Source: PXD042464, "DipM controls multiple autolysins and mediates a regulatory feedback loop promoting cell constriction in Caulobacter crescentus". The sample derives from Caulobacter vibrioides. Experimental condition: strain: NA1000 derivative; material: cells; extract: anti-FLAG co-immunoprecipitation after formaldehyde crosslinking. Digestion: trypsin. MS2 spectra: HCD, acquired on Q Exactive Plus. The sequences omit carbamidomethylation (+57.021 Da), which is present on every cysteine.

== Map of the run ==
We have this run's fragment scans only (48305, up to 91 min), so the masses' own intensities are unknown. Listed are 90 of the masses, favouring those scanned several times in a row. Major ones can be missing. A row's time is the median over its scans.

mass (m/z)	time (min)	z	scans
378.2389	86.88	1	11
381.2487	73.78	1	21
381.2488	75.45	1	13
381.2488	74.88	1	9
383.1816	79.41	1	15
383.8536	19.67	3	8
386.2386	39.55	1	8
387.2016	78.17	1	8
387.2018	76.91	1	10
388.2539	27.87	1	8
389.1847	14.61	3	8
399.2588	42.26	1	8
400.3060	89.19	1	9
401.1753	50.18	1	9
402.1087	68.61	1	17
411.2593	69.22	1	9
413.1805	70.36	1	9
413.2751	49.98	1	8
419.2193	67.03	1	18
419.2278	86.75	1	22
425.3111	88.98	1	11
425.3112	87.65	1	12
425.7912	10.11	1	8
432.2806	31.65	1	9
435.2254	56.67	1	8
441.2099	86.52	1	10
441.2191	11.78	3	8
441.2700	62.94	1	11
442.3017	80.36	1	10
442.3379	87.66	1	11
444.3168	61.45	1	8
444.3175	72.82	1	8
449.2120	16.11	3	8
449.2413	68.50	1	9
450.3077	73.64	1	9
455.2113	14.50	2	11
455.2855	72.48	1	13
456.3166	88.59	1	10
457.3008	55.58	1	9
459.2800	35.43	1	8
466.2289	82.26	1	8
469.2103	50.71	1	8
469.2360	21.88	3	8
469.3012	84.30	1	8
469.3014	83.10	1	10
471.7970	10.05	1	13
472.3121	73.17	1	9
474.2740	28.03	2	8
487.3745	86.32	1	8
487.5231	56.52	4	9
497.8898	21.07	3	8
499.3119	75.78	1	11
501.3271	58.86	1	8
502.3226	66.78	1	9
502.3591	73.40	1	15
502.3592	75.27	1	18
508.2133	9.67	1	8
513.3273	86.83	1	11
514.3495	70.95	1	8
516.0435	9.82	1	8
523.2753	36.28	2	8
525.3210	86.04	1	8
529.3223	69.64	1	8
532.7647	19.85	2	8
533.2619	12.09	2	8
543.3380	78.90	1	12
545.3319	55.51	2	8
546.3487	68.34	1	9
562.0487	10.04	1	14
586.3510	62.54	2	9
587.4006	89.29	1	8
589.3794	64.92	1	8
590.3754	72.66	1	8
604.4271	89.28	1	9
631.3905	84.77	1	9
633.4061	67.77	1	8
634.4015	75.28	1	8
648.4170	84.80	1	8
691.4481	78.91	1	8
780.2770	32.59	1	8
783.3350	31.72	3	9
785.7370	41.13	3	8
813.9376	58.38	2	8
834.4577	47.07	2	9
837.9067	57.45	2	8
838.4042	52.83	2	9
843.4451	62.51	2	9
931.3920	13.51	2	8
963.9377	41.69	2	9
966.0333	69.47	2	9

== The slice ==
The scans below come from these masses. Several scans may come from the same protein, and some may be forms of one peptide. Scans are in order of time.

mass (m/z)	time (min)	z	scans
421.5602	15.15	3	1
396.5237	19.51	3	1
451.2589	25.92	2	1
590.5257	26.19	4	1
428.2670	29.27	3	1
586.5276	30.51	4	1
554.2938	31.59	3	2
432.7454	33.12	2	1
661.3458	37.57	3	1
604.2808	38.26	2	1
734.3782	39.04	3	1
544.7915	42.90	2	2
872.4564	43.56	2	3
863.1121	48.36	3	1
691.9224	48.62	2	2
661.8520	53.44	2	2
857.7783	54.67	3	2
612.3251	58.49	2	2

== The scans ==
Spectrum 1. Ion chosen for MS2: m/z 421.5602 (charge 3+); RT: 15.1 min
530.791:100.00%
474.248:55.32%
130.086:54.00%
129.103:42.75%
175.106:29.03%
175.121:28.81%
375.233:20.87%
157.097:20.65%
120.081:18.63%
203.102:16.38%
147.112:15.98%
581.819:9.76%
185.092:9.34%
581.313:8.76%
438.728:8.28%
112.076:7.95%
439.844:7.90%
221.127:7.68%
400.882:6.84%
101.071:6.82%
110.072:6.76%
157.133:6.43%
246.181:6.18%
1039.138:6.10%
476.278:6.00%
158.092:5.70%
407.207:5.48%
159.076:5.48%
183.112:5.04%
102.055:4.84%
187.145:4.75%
Peptide: TTLATREDSLR [very strong]
From: Outer membrane efflux protein (CCNA_00849, A0A0H3C7Y7)
Assigned peaks: imm E at 102.06, y1-NH3 at 158.09, a2 at 175.11, y1 at 175.12, b2-H2O at 185.09, b2 at 203.10, y3 at 375.23, y7++ at 438.73, y8++ at 474.25, y9++ at 530.79, y10++ at 581.31, y10++ 13C at 581.82

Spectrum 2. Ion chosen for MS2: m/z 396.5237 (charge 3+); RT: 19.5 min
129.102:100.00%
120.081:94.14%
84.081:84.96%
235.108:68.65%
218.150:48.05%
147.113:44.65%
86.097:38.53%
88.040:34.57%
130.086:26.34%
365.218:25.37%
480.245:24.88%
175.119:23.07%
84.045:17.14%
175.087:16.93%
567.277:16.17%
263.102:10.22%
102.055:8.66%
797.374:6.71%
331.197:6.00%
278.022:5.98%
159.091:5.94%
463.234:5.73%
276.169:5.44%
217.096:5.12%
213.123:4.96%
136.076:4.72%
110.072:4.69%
Peptide: DFKETSDFAK [very strong]
From: Transcriptional repressor NrdR (nrdR, B8H533)
Assigned peaks: imm E-H2O at 84.05, imm K-NH3 at 84.08, a1 at 88.04, imm E at 102.06, imm F at 120.08, y1-H2O at 129.10, y1-NH3 at 130.09, y1 at 147.11, y2 at 218.15, a2 at 235.11, b2 at 263.10, int(FK) at 276.17, y3 at 365.22, y8++ at 463.23, y4 at 480.25, y5 at 567.28, y7 at 797.37

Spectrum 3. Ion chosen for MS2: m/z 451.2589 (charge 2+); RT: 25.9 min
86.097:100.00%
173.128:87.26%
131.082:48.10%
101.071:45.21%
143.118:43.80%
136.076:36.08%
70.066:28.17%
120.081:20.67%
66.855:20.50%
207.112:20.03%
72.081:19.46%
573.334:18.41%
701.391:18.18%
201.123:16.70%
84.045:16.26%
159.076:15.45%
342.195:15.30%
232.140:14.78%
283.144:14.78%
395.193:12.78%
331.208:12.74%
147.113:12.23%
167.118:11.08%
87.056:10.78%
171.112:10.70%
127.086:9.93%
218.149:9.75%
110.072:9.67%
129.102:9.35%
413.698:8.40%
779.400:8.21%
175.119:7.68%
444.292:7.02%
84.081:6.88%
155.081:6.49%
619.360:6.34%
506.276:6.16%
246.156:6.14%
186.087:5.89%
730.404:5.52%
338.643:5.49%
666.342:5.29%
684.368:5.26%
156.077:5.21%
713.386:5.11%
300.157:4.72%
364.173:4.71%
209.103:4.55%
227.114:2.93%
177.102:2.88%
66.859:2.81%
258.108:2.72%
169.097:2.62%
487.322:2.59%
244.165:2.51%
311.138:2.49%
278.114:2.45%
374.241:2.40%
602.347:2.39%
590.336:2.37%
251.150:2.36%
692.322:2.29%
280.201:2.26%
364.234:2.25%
Peptide: SLQEIVGR [very strong]
From: Glutamate synthase [NADPH] large chain (gltB, A0A0H3CDU5)
Assigned peaks: imm V at 72.08, imm E-H2O at 84.05, imm L/I at 86.10, imm Q at 101.07, a2 at 173.13, y1 at 175.12, b2 at 201.12, y2 at 232.14, y3 at 331.21, y6-H2O++ at 342.20, y4 at 444.29, y5 at 573.33, y6-NH3 at 684.37, y6 at 701.39
Further peaks fit a co-eluting peptide: GLQDLGVAK, charge 2, m/z 450.76; its peaks: y1 at 147.11, b2 at 171.11, y2 at 218.15, y4 at 374.24, y5 at 487.32, y6 at 602.35, y7 at 730.40

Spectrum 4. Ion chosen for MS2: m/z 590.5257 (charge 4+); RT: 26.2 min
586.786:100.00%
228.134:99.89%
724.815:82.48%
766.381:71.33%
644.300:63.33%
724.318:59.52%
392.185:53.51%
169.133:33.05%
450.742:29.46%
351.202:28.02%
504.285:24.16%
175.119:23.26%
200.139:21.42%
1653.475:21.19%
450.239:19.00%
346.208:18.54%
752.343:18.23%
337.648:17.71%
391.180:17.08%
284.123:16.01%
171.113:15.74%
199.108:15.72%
Peptide: LM[Oxidation]HTLQTACDTGDYELYRR [strong]
From: Glutamate synthase [NADPH] large chain (gltB, A0A0H3CDU5)
Assigned peaks: y1 at 175.12, y6++ at 450.24, y9++ at 586.79, y10++ at 644.30, y11++ at 724.32, y11++ 13C at 724.82

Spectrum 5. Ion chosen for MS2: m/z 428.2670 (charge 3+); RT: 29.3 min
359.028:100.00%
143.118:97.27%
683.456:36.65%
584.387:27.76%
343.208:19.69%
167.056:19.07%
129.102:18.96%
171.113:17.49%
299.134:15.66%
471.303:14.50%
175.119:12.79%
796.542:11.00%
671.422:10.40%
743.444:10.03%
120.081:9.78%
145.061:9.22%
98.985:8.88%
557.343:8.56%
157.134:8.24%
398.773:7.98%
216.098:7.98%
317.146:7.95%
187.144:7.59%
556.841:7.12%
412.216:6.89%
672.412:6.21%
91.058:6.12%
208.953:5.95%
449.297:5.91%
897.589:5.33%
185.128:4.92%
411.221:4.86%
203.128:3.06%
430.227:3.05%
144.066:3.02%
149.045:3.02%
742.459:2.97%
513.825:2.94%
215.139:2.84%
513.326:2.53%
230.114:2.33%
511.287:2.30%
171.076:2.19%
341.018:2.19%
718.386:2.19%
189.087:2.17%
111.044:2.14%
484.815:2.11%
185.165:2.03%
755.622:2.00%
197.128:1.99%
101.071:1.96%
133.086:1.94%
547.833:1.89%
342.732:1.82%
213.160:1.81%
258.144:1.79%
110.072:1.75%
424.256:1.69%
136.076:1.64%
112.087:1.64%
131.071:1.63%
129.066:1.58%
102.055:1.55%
Peptide: GLSGATIVIKPAR [very strong]
From: Glutamate synthase [NADPH] large chain (gltB, A0A0H3CDU5)
Assigned peaks: int(GA-CO) at 101.07, imm R-NH3 at 112.09, int(GA) at 129.07, a2 at 143.12, int(SG) at 145.06, b2 at 171.11, y1 at 175.12, int(IV-CO) at 185.17, int(TI-CO) at 187.14, int(TI-H2O) at 197.13, int(IV) at 213.16, int(TI) at 215.14, int(SGA) at 216.10, int(GAT) at 230.11, b3 at 258.14, int(SGAT) at 317.15, y3 at 343.21, y7++ at 398.77, y8++ at 449.30, y4 at 471.30, y9++ at 484.82, y10++ at 513.33, y10++ 13C at 513.83, y11-H2O++ at 547.83, y11++ at 556.84, y11++ 13C at 557.34, y5 at 584.39, y6 at 683.46, y7 at 796.54, y8 at 897.59

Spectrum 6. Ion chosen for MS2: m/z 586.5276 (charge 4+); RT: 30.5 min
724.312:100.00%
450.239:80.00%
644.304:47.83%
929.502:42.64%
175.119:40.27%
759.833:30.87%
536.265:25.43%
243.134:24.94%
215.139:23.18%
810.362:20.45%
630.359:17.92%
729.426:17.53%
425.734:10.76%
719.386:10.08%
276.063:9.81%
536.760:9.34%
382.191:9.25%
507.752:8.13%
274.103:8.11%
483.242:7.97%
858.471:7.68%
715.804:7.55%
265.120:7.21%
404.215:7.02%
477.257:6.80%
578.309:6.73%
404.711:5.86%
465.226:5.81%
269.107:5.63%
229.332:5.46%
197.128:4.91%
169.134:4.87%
Against scan 4, the neutral mass is about 15.99 Da lighter. The peaks in common include that scan's y1, y6++, y10++ and y11++.
Peptide: LMHTLQTACDTGDYELYRR [very strong]
From: Glutamate synthase [NADPH] large chain (gltB, A0A0H3CDU5)
Assigned peaks: y1 at 175.12, int(TL-H2O) at 197.13, int(TL) at 215.14, int(EL) at 243.13, int(MH) at 269.11, int(DTG) at 274.10, int(CD) at 276.06, b3 at 382.19, b7-H2O++ at 404.22, b7-NH3++ at 404.71, y6++ at 450.24, b4-H2O at 465.23, y3-NH3 at 477.26, b4 at 483.24, y7++ at 507.75, y8++ at 536.27, b5-H2O at 578.31, y10++ at 644.30, y11-NH3++ at 715.80, y5-NH3 at 719.39, y11++ at 724.31, y12++ at 759.83, y13++ at 810.36

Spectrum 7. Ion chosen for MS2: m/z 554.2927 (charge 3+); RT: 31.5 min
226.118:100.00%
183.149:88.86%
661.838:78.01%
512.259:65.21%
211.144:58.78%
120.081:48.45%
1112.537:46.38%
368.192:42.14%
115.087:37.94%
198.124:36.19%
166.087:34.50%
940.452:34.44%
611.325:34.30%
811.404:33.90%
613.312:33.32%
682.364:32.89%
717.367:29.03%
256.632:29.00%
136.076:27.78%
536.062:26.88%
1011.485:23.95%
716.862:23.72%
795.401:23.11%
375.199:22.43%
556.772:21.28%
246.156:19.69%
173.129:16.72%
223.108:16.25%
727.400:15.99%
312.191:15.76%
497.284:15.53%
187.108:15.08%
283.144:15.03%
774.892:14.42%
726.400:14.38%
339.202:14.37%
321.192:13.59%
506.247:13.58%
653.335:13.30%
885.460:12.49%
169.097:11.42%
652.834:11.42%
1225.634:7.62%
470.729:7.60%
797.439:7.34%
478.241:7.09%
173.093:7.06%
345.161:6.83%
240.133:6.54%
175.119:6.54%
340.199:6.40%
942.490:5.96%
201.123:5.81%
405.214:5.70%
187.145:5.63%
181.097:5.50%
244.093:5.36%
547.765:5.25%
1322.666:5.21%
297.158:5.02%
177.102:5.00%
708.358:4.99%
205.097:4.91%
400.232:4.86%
Peptide: LPQPLTAEEAVHERA [very strong]
From: Glutamate synthase [NADPH] large chain (gltB, A0A0H3CDU5)
Assigned peaks: int(TA) at 173.09, a2 at 183.15, int(PQ-CO) at 198.12, b2 at 211.14, int(PQ) at 226.12, y2 at 246.16, y4++ at 256.63, y5-H2O++ at 297.16, int(PLT) at 312.19, b3-H2O at 321.19, b3 at 339.20, y3 at 375.20, y8++ at 470.73, y9++ at 506.25, y4 at 512.26, y10-H2O++ at 547.77, y10++ at 556.77, y5 at 611.33, y11++ at 613.31, y12-H2O++ at 652.83, y12-H2O++ 13C at 653.34, y12++ at 661.84, y6 at 682.36, b13++ at 708.36, y13-H2O++ at 716.86, y13-H2O++ 13C at 717.37, y7 at 811.40, y8 at 940.45, y9 at 1011.49, y10 at 1112.54, y11 at 1225.63, y12 at 1322.67

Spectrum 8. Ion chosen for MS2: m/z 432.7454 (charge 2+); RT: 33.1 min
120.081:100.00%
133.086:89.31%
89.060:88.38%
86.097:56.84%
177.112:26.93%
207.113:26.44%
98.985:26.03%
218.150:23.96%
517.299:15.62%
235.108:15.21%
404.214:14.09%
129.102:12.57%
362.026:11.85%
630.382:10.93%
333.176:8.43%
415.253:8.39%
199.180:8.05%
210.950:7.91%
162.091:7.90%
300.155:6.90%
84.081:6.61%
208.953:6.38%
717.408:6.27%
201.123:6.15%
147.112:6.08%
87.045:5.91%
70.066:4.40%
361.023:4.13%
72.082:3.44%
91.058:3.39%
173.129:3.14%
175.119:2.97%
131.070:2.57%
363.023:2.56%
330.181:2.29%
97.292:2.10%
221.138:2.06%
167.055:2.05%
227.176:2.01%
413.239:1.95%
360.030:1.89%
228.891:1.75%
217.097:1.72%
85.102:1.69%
Peptide: FSIIADAK [very strong]
From: Histidine phosphotransferase ChpT (chpT, A0A0H3CDR5)
Assigned peaks: imm K-NH3 at 84.08, imm L/I at 86.10, imm F at 120.08, y1-H2O at 129.10, y1 at 147.11, int(II-CO) at 199.18, y2-NH3 at 201.12, a2 at 207.11, b2-H2O at 217.10, y2 at 218.15, int(II) at 227.18, b2 at 235.11, int(IAD) at 300.16, b3-H2O at 330.18, y3 at 333.18, y4 at 404.21, int(IIAD) at 413.24, y5 at 517.30, y6 at 630.38, y7 at 717.41

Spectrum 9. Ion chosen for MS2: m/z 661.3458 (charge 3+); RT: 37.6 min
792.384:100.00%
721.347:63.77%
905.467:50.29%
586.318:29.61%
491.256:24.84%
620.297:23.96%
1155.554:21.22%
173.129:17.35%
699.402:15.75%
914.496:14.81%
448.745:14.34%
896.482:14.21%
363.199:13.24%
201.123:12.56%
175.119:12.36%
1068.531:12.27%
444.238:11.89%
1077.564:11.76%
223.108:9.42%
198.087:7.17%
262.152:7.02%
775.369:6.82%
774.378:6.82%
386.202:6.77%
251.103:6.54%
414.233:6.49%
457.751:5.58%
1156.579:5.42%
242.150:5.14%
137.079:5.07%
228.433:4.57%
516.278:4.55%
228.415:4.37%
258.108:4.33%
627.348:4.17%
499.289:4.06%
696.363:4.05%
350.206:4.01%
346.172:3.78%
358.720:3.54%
Peptide: SLKDAALQSYLATEQTSR [very strong]
From: Outer membrane efflux protein (CCNA_00849, A0A0H3C7Y7)
Assigned peaks: a2 at 173.13, y1 at 175.12, b2 at 201.12, int(SY-CO) at 223.11, int(LQ) at 242.15, int(SY) at 251.10, int(EQ) at 258.11, y2 at 262.15, y3-NH3 at 346.17, b7++ at 350.21, y3 at 363.20, int(KDAA) at 386.20, b8++ at 414.23, b9-H2O++ at 448.75, b9++ at 457.75, y4 at 491.26, b6 at 586.32, y5 at 620.30, b7 at 699.40, y6 at 721.35, y7-H2O at 774.38, y7 at 792.38, b9-H2O at 896.48, y8 at 905.47, b9 at 914.50, y9 at 1068.53, b10 at 1077.56, y10 at 1155.55

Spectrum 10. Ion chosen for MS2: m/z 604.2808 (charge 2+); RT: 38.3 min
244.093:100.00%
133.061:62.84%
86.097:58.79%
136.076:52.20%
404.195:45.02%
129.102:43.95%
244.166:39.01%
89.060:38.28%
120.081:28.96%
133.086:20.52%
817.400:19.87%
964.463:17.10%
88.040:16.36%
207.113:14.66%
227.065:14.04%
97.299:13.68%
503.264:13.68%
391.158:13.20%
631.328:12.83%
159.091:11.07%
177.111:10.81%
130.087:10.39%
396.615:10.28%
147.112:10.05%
Peptide: DQFWQVCPK [very strong]
From: Glutamate synthase [NADPH] large chain (gltB, A0A0H3CDU5)
Assigned peaks: a1 at 88.04, imm F at 120.08, y1-H2O at 129.10, y1-NH3 at 130.09, y1 at 147.11, imm W at 159.09, b2-NH3 at 227.07, b2 at 244.09, y2 at 244.17, b3 at 391.16, y3 at 404.20, y4 at 503.26, y5 at 631.33, y6 at 817.40, y7 at 964.46

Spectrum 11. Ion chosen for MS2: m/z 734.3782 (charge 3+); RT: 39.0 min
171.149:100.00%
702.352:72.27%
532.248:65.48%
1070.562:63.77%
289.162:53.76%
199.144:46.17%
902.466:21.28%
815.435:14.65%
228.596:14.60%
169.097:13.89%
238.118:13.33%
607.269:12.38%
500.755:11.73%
Peptide: VVFDTKDPQTPASLGLGADNR [strong]
From: Uncharacterized protein (CCNA_02986, A0A0H3CB51)
Assigned peaks: int(PA) at 169.10, a2 at 171.15, b2 at 199.14, y4++ at 238.12, y2 at 289.16, y5 at 532.25, y7 at 702.35, y8 at 815.44, b8 at 902.47, y11 at 1070.56

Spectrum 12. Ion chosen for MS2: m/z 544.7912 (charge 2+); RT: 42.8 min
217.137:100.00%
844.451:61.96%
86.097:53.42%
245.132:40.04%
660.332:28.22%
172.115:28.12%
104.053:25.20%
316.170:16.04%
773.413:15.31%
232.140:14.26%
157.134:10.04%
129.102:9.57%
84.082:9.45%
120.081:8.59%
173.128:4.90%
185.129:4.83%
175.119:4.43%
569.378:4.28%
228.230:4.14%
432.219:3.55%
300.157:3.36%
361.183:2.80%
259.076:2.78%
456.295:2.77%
Peptide: MIAIDLAEGR [very strong]
From: Glutamate synthase [NADPH] large chain (gltB, A0A0H3CDU5)
Assigned peaks: imm L/I at 86.10, imm M at 104.05, int(IA-CO) at 157.13, y1 at 175.12, int(IA) at 185.13, a2 at 217.14, y2 at 232.14, b2 at 245.13, int(AID) at 300.16, b3 at 316.17, y3 at 361.18, y4 at 432.22, y6 at 660.33, y7 at 773.41, y8 at 844.45

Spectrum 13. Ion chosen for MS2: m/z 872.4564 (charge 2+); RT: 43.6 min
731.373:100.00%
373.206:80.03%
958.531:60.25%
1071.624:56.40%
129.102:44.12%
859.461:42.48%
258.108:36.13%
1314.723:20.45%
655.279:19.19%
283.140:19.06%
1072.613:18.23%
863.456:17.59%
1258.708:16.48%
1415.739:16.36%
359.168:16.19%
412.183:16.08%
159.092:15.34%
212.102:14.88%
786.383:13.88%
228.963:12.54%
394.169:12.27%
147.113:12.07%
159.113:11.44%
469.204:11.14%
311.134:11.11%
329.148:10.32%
Peptide: EAGATGWIVKPFNPEK [very strong]
From: Chemotaxis receiver domain protein cheYI (cheYI, A0A0H3C4N9)
Assigned peaks: y1-H2O at 129.10, y1 at 147.11, imm W at 159.09, int(NP) at 212.10, b3 at 258.11, b4-H2O at 311.13, b4 at 329.15, y3 at 373.21, b5-H2O at 412.18, b6-H2O at 469.20, b7-H2O at 655.28, y6 at 731.37, b8 at 786.38, y7 at 859.46, precursor-H2O++ at 863.46, y8 at 958.53, y9 at 1071.62, y11 at 1314.72

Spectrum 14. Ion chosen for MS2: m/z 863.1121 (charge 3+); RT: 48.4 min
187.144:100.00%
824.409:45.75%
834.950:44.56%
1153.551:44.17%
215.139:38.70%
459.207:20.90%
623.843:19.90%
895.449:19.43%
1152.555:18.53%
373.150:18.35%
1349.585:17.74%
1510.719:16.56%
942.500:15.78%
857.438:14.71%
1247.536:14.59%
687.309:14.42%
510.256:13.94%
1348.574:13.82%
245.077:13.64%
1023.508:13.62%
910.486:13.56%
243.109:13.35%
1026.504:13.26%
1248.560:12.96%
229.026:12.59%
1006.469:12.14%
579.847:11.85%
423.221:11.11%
Peptide: QNFSQVTNPPIDPLRETGVM[Oxidation]SLK [weak]
From: Glutamate synthase [NADPH] large chain (gltB, A0A0H3CDU5), if the peptide is right
Assigned peaks: b2 at 243.11, b3-NH3 at 373.15, int(PPID) at 423.22, b4-H2O at 459.21, y9-NH3++ at 510.26, y11++ at 623.84, b6-NH3 at 687.31, y15++ at 834.95, precursor-NH3+++ at 857.44, y17++ at 942.50

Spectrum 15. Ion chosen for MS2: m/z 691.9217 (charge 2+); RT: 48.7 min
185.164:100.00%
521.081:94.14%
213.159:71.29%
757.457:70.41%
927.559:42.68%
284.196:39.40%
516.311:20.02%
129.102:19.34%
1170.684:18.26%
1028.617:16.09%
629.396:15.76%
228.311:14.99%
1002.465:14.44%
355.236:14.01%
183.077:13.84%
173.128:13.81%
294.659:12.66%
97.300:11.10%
Peptide: LVAATGIGAIAAGVAK [strong]
From: Glutamate synthase [NADPH] large chain (gltB, A0A0H3CDU5)
Assigned peaks: y1-H2O at 129.10, a2 at 185.16, b2 at 213.16, b3 at 284.20, b4 at 355.24, y6 at 516.31, y7 at 629.40, y9 at 757.46, y11 at 927.56, y12 at 1028.62, y14 at 1170.68

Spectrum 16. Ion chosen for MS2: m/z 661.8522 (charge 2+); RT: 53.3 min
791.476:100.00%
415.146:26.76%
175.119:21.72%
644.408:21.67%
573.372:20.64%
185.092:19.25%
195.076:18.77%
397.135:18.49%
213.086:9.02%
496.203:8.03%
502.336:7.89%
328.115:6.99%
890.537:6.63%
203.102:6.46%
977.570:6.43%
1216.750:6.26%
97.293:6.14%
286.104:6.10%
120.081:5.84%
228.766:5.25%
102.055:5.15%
Peptide: ETDSVFAATLLR [very strong]
From: Glutamate synthase [NADPH] large chain (gltB, A0A0H3CDU5)
Assigned peaks: a1 at 102.06, imm F at 120.08, y1 at 175.12, a2 at 203.10, b2-H2O at 213.09, b3-H2O at 328.12, b4-H2O at 415.15, y4 at 502.34, y5 at 573.37, y6 at 644.41, y7 at 791.48, y8 at 890.54, y9 at 977.57

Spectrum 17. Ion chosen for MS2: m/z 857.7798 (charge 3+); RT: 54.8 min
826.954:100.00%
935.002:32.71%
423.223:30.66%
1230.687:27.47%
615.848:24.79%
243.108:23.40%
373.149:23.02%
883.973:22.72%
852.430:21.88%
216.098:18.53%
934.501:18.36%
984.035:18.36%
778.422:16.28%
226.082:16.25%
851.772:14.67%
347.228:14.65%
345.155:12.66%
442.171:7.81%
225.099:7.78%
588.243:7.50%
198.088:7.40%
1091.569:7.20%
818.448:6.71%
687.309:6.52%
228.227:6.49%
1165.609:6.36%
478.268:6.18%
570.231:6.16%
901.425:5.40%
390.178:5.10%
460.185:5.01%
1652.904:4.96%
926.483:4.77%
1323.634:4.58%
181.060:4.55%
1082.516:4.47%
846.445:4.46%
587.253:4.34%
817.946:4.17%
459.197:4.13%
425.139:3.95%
Peptide: QNFSQVTNPPIDPLRETGVMSLK [strong]
From: Glutamate synthase [NADPH] large chain (gltB, A0A0H3CDU5)
Assigned peaks: int(SQ-H2O) at 198.09, int(SQ) at 216.10, b2-H2O at 225.10, b2-NH3 at 226.08, b2 at 243.11, y3 at 347.23, b3-NH3 at 373.15, b3 at 390.18, int(PPID) at 423.22, b4-H2O at 459.20, b4-NH3 at 460.19, y4 at 478.27, b5-H2O at 587.25, b5-NH3 at 588.24, y11++ at 615.85, b6-NH3 at 687.31, y14++ at 778.42, y15-H2O++ at 817.95, y15-NH3++ at 818.45, y15++ at 826.95, y8-H2O at 846.45, precursor-H2O+++ at 851.77, y16++ at 883.97, y17++ at 934.50, y17++ 13C at 935.00, y18++ at 984.04, y20++ at 1091.57, y11 at 1230.69, b12-H2O at 1323.63, y15 at 1652.90

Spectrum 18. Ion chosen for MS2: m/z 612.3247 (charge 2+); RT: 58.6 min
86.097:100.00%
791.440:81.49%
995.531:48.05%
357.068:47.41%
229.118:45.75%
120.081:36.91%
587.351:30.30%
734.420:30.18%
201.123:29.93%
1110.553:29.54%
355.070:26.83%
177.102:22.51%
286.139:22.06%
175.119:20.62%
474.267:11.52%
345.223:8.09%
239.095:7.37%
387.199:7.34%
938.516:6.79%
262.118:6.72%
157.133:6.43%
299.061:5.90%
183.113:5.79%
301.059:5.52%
Peptide: LDGFGFIEAVR [very strong]
From: Chemotaxis receiver domain protein cheYI (cheYI, A0A0H3C4N9)
Assigned peaks: imm L/I at 86.10, imm F at 120.08, y1 at 175.12, a2 at 201.12, b2 at 229.12, int(GFG) at 262.12, b3 at 286.14, y3 at 345.22, y4 at 474.27, y5 at 587.35, y6 at 734.42, y7 at 791.44, y8 at 938.52, y9 at 995.53, y10 at 1110.55

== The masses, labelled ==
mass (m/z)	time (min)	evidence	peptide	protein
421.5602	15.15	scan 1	TTLATREDSLR	Outer membrane efflux protein (A0A0H3C7Y7)
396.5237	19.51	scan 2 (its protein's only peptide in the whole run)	DFKETSDFAK	nrdR (rests on one peptide)
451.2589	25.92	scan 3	SLQEIVGR	gltB
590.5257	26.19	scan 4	LM[Oxidation]HTLQTACDTGDYELYRR	gltB
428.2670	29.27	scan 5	GLSGATIVIKPAR	gltB
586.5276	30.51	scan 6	LMHTLQTACDTGDYELYRR	gltB
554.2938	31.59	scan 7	LPQPLTAEEAVHERA	gltB
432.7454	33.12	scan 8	FSIIADAK	chpT
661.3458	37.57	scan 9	SLKDAALQSYLATEQTSR	Outer membrane efflux protein (A0A0H3C7Y7)
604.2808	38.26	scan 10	DQFWQVCPK	gltB
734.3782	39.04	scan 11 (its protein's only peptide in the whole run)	VVFDTKDPQTPASLGLGADNR	Uncharacterized protein (A0A0H3CB51) (rests on one peptide)
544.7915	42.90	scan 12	MIAIDLAEGR	gltB
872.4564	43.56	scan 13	EAGATGWIVKPFNPEK	cheYI
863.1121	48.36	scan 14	QNFSQVTNPPIDPLRETGVM[Oxidation]SLK (uncertain)	gltB, if the peptide is right
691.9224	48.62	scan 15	LVAATGIGAIAAGVAK	gltB
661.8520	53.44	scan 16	ETDSVFAATLLR	gltB
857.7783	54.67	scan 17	QNFSQVTNPPIDPLRETGVMSLK	gltB
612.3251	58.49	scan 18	LDGFGFIEAVR	cheYI

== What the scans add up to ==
- Scans 1 and 9: 2 peptides of Outer membrane efflux protein (CCNA_00849, A0A0H3C7Y7). These scans cover residues 147-164 and 193-203 of its 467 residues.
- Scans 3, 4, 5, 6, 7, 10, 12, 15, 16 and 17: 9 peptides of Glutamate synthase [NADPH] large chain (gltB, A0A0H3CDU5). These scans cover residues 417-426, 525-547, 823-841, 1029-1044, 1186-1193, 1328-1340, 1462-1473, 1480-1488 and 1494-1508 of its 1508 residues. Scan 14 may belong here too.
- Scans 13 and 18: 2 peptides of Chemotaxis receiver domain protein cheYI (cheYI, A0A0H3C4N9). These scans cover residues 59-69 and 96-111 of its 121 residues.